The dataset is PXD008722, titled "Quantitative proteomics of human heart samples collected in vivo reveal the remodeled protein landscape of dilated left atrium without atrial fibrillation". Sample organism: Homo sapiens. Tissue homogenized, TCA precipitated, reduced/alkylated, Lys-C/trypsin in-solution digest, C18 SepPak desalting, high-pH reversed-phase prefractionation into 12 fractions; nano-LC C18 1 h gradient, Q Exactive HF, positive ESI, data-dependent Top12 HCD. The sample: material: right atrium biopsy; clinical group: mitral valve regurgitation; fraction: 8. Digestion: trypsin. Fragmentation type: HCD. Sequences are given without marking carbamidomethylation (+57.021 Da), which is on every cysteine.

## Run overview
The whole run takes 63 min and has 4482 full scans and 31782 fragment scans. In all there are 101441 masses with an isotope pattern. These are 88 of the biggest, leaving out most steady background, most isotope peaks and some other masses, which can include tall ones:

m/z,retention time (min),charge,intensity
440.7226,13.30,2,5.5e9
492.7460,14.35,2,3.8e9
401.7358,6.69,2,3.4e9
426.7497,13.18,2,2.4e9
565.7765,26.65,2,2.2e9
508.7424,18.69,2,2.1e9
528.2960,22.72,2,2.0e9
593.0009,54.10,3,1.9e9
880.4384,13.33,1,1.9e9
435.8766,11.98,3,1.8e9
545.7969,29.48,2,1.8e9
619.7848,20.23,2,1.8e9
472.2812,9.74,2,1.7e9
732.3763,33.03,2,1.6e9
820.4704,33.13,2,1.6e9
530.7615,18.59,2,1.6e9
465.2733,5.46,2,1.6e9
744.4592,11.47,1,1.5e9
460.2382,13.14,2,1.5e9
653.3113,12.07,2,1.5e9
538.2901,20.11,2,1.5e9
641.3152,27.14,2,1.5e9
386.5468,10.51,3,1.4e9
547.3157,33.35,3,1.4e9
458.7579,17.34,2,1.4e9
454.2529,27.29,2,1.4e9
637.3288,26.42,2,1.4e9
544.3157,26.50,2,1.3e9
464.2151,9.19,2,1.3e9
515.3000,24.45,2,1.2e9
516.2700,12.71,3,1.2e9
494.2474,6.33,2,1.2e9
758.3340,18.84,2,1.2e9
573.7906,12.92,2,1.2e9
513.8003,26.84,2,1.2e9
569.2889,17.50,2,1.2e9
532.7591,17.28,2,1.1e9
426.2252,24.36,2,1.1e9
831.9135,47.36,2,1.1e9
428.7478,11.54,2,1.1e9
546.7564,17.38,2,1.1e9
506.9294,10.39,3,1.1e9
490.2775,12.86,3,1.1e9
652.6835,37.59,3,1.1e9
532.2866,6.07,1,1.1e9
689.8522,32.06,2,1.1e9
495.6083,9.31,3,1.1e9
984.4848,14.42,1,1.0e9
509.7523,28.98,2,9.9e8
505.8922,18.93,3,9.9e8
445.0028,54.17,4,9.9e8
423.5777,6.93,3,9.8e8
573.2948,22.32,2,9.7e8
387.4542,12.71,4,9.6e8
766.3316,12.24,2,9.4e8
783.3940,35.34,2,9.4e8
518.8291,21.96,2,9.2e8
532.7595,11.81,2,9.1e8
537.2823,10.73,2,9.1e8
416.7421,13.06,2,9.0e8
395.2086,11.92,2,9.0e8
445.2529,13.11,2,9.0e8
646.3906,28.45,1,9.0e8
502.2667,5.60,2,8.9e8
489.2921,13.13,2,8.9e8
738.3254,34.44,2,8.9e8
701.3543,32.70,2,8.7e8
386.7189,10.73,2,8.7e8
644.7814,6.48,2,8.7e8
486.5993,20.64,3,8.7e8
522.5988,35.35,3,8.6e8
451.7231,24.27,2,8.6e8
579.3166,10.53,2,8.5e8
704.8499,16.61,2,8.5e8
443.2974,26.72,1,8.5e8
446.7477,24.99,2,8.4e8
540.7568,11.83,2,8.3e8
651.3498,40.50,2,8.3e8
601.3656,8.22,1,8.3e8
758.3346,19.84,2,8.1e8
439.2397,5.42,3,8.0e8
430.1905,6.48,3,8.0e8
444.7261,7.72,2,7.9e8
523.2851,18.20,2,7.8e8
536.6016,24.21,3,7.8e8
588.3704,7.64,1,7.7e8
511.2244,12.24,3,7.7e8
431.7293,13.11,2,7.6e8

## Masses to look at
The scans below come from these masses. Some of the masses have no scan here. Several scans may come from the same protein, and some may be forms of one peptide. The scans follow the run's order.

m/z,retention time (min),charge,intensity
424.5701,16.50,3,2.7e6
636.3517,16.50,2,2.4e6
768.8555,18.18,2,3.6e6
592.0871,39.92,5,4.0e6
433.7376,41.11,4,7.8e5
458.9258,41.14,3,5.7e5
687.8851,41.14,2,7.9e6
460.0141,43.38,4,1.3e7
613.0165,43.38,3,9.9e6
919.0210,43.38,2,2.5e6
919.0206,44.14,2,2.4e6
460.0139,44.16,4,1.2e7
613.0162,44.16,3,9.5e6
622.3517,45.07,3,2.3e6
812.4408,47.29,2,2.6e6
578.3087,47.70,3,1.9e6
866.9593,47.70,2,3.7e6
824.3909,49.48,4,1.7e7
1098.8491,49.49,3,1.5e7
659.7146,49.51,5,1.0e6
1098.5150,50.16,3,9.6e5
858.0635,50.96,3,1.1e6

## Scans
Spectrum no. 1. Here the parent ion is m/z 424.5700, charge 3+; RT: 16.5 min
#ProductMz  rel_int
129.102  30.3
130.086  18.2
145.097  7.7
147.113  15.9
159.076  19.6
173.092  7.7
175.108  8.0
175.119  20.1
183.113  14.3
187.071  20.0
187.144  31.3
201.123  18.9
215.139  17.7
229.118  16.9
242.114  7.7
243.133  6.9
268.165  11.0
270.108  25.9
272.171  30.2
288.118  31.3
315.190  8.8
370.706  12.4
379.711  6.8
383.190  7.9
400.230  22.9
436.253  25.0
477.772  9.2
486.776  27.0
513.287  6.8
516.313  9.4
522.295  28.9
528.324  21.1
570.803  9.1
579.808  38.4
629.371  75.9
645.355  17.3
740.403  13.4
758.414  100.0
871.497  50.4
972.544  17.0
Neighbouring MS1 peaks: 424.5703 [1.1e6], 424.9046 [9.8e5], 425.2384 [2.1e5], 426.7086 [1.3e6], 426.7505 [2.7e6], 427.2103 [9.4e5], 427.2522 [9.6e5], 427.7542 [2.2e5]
Best match: IN(deam)ATLETKQPR (99%)
Source protein: Myosin-6 (MYH6, P13533) (or a close relative)
Peak identities: y6 (758.414), y5 (629.371), y7 (871.497), y10^2+ (579.808), internal TL-CO (187.144), internal N(deam)AT (288.118), y2 (272.171), y9^2+ (522.295), y8^2+ (486.776), internal N(deam)AT-H2O (270.108), y7^2+ (436.253), y3 (400.230), y4 (528.324), y1 (175.119), internal N(deam)A (187.071), internal N(deam)A-CO (159.076), a2 (201.123), internal TL (215.139), y8 (972.544), b2 (229.118), y6-H2O (740.403), y6-H2O^2+ (370.706), y8-H2O^2+ (477.772), y10-H2O^2+ (570.803), y5^2+ (315.190), b4-H2O (383.190), internal AT (173.092), internal AT-CO (145.097), internal LE (243.133), y9-H2O^2+ (513.287), y6^2+ (379.711)

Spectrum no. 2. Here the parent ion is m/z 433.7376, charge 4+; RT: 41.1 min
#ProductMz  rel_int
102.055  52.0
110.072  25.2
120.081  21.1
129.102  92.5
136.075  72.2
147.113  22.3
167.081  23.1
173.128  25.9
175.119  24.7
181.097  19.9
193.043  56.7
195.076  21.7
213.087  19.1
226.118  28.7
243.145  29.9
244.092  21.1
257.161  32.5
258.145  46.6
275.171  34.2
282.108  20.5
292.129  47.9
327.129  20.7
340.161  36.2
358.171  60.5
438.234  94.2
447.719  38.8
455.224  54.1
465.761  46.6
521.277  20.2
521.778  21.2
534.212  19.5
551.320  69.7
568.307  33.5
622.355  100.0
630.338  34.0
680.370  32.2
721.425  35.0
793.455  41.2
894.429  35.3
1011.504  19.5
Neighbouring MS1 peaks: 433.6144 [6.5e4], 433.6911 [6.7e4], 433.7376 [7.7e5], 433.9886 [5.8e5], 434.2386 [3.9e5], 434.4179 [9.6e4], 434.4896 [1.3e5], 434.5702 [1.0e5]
Best match: NKDPLNETVVALYQK (99%)
Source protein: Myosin-6 (MYH6, P13533)
Peak identities: y5 (622.355), y3 (438.234), y1-H2O (129.102), imm. Y (136.075), y4 (551.320), b3 (358.171), b4 (455.224), imm. E (102.055), internal YQ (292.129), y2-NH3 (258.145), b8-H2O^2+ (447.719), b3-H2O (340.161), b8-H2O (894.429), y6 (721.425), y2 (275.171), b5 (568.307), y2-H2O (257.161), b2 (243.145), b2-NH3 (226.118), y1 (147.113), internal NE (244.092), b9 (1011.504), internal DP (213.087)

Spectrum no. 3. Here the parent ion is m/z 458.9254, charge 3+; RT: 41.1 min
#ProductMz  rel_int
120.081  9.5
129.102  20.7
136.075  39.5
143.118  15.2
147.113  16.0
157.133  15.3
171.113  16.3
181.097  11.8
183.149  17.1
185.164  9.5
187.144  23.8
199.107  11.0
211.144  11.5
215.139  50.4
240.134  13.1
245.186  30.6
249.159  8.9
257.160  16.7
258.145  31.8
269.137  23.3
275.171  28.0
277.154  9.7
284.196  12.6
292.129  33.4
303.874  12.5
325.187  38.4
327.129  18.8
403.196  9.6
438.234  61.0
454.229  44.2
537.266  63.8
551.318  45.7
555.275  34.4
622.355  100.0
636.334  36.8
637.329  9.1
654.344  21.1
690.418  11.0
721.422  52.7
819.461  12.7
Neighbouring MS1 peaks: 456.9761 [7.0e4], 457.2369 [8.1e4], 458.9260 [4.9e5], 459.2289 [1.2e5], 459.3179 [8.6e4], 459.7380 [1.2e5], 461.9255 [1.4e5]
Compared with scan 2, the neutral mass is about 357.17 Da lighter. The two peak together, so the shorter may have broken off the longer in the ion source. Recurring here: that scan's y1, y2, y3, y4, y5 and y6. Moved by the same mass: that scan's b5 to 211.144 (b2 here), b9 to 654.344 (b6 here).
Best match: PLNETVVALYQK (99%)
Source protein: Myosin-6 (MYH6, P13533)
Peak identities: y5 (622.355), b5-H2O (537.266), y3 (438.234), y6 (721.422), y4 (551.318), b4 (454.229), imm. Y (136.075), b3 (325.187), b6-H2O (636.334), b5 (555.275), internal YQ (292.129), y2-NH3 (258.145), y2 (275.171), b6 (654.344), y1-H2O (129.102), a2 (183.149), y2-H2O (257.160), internal VA (171.113), y1 (147.113), internal VA-CO (143.118), internal VAL (284.196), b2 (211.144), internal LY (277.154), internal LY-CO (249.159)

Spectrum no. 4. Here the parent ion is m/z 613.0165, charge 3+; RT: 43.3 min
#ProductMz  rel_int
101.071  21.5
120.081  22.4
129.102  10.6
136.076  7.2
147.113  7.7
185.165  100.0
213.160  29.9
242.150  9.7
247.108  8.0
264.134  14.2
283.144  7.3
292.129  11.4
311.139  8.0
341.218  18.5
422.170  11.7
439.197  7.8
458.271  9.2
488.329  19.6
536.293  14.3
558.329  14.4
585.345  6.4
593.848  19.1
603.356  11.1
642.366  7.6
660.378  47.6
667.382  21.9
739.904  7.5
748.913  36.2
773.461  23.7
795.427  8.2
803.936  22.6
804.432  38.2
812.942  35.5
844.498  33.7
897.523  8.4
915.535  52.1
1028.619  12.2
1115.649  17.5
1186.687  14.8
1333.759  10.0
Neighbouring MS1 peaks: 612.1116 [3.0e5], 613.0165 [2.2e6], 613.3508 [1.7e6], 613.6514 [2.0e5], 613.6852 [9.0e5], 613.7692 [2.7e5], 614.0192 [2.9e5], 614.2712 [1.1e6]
Best match: VIQYFASIAAIGDRGKK (99%)
Source protein: Myosin-6 (MYH6, P13533)
Peak identities: a2 (185.165), y9 (915.535), y6 (660.378), y15-NH3^2+ (804.432), y14^2+ (748.913), y15^2+ (812.942), y8 (844.498), b2 (213.160), y7 (773.461), y15-H2O^2+ (803.936), imm. F (120.081), y13^2+ (667.382), imm. Q (101.071), y4 (488.329), y12^2+ (593.848), b3 (341.218), y11 (1115.649), y12 (1186.687), y11^2+ (558.329), internal QY-CO (264.134), y10 (1028.619), internal QY (292.129), y5 (603.356), y1-H2O (129.102), y13 (1333.759), internal IQ (242.150), y9^2+ (458.271), y9-H2O (897.523), internal YF (311.139), internal QYF (439.197), y1 (147.113), y6-H2O (642.366), y14-H2O^2+ (739.904), internal YF-CO (283.144), imm. Y (136.076), y5-H2O (585.345)

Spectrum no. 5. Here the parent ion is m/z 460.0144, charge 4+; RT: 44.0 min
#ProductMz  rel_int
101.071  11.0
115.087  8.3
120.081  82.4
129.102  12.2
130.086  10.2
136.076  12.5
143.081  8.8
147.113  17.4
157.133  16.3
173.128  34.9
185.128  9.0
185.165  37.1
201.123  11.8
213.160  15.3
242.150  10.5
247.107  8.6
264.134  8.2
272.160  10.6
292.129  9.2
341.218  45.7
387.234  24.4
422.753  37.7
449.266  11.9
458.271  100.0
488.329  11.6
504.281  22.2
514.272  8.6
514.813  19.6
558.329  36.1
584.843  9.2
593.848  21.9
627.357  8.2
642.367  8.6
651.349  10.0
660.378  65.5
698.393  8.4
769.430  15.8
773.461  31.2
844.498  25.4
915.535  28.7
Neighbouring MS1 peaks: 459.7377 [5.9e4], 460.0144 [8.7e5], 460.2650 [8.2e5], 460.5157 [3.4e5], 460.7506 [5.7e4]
Same neutral mass as scan 4, in a different charge state. The peaks in common include that scan's y4, y6, y7, y8, y9, y9^2+, y11^2+ and y12^2+.
Best match: VIQYFASIAAIGDRGKK (99%)
Source protein: Myosin-6 (MYH6, P13533)
Peak identities: y9^2+ (458.271), imm. F (120.081), y6 (660.378), b3 (341.218), y8^2+ (422.753), a2 (185.165), y11^2+ (558.329), internal SI-CO (173.128), y7 (773.461), y9 (915.535), y8 (844.498), y7^2+ (387.234), b4 (504.281), y12^2+ (593.848), y10^2+ (514.813), y1 (147.113), internal IA-CO (157.133), b2 (213.160), imm. Y (136.076), y1-H2O (129.102), y9-H2O^2+ (449.266), internal SI (201.123), y4 (488.329), imm. Q (101.071), internal ASI (272.160), internal IQ (242.150), y1-NH3 (130.086), b5 (651.349), internal QY (292.129), y12-H2O^2+ (584.843), internal IA (185.128), internal AA (143.081), y6-H2O (642.367), internal AA-CO (115.087), internal QY-CO (264.134)

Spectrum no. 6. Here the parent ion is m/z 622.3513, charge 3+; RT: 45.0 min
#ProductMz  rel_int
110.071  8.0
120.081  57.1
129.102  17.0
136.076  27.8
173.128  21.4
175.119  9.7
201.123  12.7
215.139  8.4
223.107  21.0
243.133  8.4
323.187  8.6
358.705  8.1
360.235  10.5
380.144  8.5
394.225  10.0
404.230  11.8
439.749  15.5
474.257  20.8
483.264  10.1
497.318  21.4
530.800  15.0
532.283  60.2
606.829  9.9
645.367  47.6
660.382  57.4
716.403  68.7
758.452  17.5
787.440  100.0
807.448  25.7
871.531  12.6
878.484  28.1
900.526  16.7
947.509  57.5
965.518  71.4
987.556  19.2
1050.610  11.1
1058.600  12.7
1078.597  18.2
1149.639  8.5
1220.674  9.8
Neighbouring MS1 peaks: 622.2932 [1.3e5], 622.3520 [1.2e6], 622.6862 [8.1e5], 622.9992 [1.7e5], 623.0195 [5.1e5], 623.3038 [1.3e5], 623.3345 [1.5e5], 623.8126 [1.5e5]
Best match: RVIQYFASIAAIGDRGK (99%)
Source protein: Myosin-6 (MYH6, P13533)
Peak identities: y8 (787.440), b8 (965.518), y7 (716.403), y5 (532.283), b8-H2O (947.509), b5 (660.382), b2-NH3^2+ (120.081), y6 (645.367), b7 (878.484), imm. Y (136.076), b6 (807.448), internal SI-CO (173.128), b4 (497.318), b8-H2O^2+ (474.257), y10 (987.556), b9 (1078.597), y1-H2O (129.102), y9 (900.526), b7^2+ (439.749), b9-H2O^2+ (530.800), internal SI (201.123), y11 (1058.600), b6^2+ (404.230), a9 (1050.610), y3 (360.235), b8^2+ (483.264), y8^2+ (394.225), b11 (1220.674), y6^2+ (323.187), b10 (1149.639), y7^2+ (358.705)

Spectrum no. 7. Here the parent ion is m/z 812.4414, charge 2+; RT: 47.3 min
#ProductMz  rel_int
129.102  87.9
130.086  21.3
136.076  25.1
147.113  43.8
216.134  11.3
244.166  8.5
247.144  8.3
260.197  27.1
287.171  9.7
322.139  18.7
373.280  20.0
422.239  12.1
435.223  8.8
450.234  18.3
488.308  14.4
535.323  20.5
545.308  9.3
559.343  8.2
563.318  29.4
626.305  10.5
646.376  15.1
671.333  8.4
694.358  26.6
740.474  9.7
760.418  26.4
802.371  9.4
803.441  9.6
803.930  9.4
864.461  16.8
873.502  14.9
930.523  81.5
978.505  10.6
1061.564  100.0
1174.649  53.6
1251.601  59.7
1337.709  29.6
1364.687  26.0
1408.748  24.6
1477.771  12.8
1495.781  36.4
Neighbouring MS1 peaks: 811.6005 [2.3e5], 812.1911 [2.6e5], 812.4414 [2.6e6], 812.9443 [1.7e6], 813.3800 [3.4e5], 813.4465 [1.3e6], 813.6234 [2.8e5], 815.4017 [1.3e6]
Best match: KSAYLMGLNSADLLK (99%)
Source protein: Myosin-6 (MYH6, P13533) (or a close relative)
Peak identities: y10 (1061.564), y1-H2O (129.102), y9 (930.523), b12 (1251.601), y11 (1174.649), y1 (147.113), y14 (1495.781), y12 (1337.709), b5 (563.318), y2 (260.197), b6 (694.358), y7 (760.418), b13 (1364.687), imm. Y (136.076), y13 (1408.748), y1-NH3 (130.086), a5 (535.323), y3 (373.280), internal SAY (322.139), b4 (450.234), b8 (864.461), y6 (646.376), y8 (873.502), y4 (488.308), b14 (1477.771), a4 (422.239), b2 (216.134), b9 (978.505), b12^2+ (626.305), b3 (287.171), precursor-H2O^2+ (803.441), precursor-NH3^2+ (803.930), b5-H2O (545.308), internal SAYL (435.223), y5 (559.343)

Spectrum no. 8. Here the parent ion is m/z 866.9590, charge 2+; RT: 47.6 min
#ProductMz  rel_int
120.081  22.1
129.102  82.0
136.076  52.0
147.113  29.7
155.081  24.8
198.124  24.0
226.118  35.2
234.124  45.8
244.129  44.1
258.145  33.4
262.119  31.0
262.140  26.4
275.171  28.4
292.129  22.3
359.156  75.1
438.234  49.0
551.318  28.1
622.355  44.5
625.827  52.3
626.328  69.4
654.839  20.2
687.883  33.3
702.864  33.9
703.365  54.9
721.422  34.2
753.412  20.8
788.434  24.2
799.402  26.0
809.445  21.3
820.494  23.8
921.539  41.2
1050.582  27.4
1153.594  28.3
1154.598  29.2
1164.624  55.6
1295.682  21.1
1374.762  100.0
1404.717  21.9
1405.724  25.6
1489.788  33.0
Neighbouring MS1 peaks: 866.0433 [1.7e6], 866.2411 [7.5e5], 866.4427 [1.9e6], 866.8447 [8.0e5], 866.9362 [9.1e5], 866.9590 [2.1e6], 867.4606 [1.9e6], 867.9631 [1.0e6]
Relative to scan 2, this peptide measures about 0.98 Da heavier. Recurring here: that scan's y1, y2, y3, y4, y5 and y6. Shifted by that mass: scan 2's b2 to 244.129, b3 to 359.156.
Best match: N(deam)KDPLNETVVALYQK (98%)
Source protein: Myosin-6 (MYH6, P13533)
Peak identities: y12 (1374.762), y1-H2O (129.102), b3 (359.156), y10 (1164.624), imm. Y (136.076), y3 (438.234), y5 (622.355), b2 (244.129), y8 (921.539), b2-H2O (226.118), y6 (721.422), y2-NH3 (258.145), y12^2+ (687.883), y13 (1489.788), y1 (147.113), y2 (275.171), y4 (551.318), y9 (1050.582), y7 (820.494), internal YQ (292.129), y14^2+ (809.445), b12 (1295.682)

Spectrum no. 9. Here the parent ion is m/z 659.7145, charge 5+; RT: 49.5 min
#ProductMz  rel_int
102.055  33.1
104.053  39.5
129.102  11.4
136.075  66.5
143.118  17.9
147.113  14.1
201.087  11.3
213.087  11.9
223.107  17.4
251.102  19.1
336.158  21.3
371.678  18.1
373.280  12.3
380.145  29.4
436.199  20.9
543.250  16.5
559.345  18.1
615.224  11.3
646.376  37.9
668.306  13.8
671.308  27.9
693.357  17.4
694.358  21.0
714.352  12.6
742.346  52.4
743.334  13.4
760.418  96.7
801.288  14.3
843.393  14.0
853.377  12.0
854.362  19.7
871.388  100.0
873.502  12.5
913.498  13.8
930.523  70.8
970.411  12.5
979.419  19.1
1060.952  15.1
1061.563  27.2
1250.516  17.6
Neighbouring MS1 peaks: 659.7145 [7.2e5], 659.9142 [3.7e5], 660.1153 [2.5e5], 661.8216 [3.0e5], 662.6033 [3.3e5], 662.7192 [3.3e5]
Against scan 7, this peptide measures about 1670.67 Da heavier. The peaks in common include scan 7's y1, y3, y5, y6, y7, y8, y9 and y10.
Best match: QREEQAEPDGTEDADKSAYLMGLNSADLLK (90%)
Source protein: Myosin-6 (MYH6, P13533)
Peak identities: b7 (871.388), y7 (760.418), y9 (930.523), imm. Y (136.075), b6 (742.346), imm. M (104.053), y6 (646.376), imm. E (102.055), b5 (671.308), y10 (1061.563), b5^2+ (336.158), b7^2+ (436.199), b7-NH3 (854.362), b18^2+ (979.419), y5 (559.345), b6^2+ (371.678), b4 (543.250), b19^2+ (1060.952), y1 (147.113), a7 (843.393), y9-NH3 (913.498), a6 (714.352), y8 (873.502), b18-H2O^2+ (970.411), y3 (373.280), b7-H2O (853.377), internal PD (213.087), y1-H2O (129.102), internal PDGTED (615.224), internal AE (201.087)

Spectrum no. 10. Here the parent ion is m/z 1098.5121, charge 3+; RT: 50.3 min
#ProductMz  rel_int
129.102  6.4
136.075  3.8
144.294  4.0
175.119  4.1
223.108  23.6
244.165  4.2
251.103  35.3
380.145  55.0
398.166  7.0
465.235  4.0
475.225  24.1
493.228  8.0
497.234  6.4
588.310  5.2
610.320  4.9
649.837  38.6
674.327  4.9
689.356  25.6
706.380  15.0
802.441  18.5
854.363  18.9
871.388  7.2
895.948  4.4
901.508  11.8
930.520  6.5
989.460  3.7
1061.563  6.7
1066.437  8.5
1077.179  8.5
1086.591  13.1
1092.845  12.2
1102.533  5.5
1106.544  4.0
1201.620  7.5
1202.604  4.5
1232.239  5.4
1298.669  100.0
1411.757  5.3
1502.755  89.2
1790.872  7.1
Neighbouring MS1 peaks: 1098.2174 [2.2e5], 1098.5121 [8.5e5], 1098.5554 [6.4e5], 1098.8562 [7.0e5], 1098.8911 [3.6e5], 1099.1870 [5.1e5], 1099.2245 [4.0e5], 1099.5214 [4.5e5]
Best match: GFDQQMSSMVIEHMASHGTRFLRGCAPSR (15%); else Q(-nh3)REEQAEPDGTEDADKSAYLM(ox)GLNSADLLK (10%); else QREEQ(-nh3)AEPDGTEDADKSAYLM(ox)GLNSADLLK (10%); else Q(-nh3)REEQAEP(ox)DGTEDADKSAYLMGLNSADLLK (10%)
Peak identities, taking the likeliest candidate: y12^2+ (689.356), precursor-NH3^3+ (1092.845), y10-H2O (1201.620), y10^2+ (610.320), y10-NH3 (1202.604), y1 (175.119)

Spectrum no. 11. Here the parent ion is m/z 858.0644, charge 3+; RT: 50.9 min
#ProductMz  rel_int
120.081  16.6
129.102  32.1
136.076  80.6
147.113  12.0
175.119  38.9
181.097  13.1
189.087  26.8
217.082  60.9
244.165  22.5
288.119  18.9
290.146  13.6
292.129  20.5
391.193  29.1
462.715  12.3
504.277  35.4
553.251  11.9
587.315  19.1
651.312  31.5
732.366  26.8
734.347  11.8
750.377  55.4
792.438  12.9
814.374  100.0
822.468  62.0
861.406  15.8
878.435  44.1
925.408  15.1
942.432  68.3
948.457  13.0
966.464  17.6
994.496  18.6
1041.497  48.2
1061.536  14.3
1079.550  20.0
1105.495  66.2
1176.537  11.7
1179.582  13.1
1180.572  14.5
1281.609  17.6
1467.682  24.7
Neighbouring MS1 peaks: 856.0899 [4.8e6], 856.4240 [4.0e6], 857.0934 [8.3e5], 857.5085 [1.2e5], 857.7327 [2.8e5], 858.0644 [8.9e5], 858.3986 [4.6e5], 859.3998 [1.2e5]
Best match: SEAPPHIFSISDN(deam)AYQYM(ox)LTDR (50%); else SEAPPHIFSISDNAYQYM(ox)LTDR at M+1 (45%)
A deamidated peptide is hard to tell from a heavier isotope of the unmodified one.
Source protein: Myosin-6 (MYH6, P13533) (or a close relative)
Peak identities, taking the likeliest candidate: y6 (814.374), imm. Y (136.076), y7 (942.432), y8 (1105.495), b2 (217.082), y6-CH4SO (750.377), y8-CH4SO (1041.497), y7-CH4SO (878.435), y1 (175.119), y4 (504.277), y5 (651.312), y3 (391.193), a2 (189.087), b7 (732.366), b14 (1467.682), internal YQ (292.129), b10 (1079.550), y5-CH4SO (587.315), b3 (288.119), b12 (1281.609), b9 (966.464), imm. F (120.081), y7-NH3 (925.408), b10-H2O (1061.536), y2 (290.146), b9-H2O (948.457), y7-H2O^2+ (462.715), y8^2+ (553.251), b14^2+ (734.347), y9 (1176.537)

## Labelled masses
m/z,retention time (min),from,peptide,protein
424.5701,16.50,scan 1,IN(deam)ATLETKQPR,MYH6 (or a close relative)
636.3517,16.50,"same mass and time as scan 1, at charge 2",IN(deam)ATLETKQPR,MYH6 (or a close relative)
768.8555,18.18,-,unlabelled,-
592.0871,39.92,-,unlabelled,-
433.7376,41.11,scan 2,NKDPLNETVVALYQK,MYH6
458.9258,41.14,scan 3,PLNETVVALYQK,MYH6
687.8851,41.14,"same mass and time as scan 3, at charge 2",PLNETVVALYQK,MYH6
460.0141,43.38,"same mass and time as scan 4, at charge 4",VIQYFASIAAIGDRGKK,MYH6
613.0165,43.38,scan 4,VIQYFASIAAIGDRGKK,MYH6
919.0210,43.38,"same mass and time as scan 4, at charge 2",VIQYFASIAAIGDRGKK,MYH6
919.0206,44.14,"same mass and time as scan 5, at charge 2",VIQYFASIAAIGDRGKK,MYH6
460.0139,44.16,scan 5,VIQYFASIAAIGDRGKK,MYH6
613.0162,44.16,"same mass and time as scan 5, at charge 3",VIQYFASIAAIGDRGKK,MYH6
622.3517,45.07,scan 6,RVIQYFASIAAIGDRGK,MYH6
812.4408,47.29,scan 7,KSAYLMGLNSADLLK,MYH6 (or a close relative)
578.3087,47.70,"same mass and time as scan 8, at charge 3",N(deam)KDPLNETVVALYQK,MYH6
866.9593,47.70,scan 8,N(deam)KDPLNETVVALYQK,MYH6
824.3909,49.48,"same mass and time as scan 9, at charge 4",QREEQAEPDGTEDADKSAYLMGLNSADLLK,MYH6
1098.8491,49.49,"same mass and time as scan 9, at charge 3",QREEQAEPDGTEDADKSAYLMGLNSADLLK,MYH6
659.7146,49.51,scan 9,QREEQAEPDGTEDADKSAYLMGLNSADLLK,MYH6
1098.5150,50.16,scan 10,GFDQQMSSMVIEHMASHGTRFLRGCAPSR (only a guess),-
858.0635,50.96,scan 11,SEAPPHIFSISDN(deam)AYQYM(ox)LTDR (uncertain),MYH6 (or a close relative)

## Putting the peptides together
- Scans 1, 2, 3, 4, 5, 6, 7, 8, 9 and 11: 8 peptides of Myosin-6 (MYH6, P13533). These scans cover residues 148-169, 190-207, 369-398, 444-454 and 598-612 of its 1939 residues. 3 of the peptides could also come from a close relative.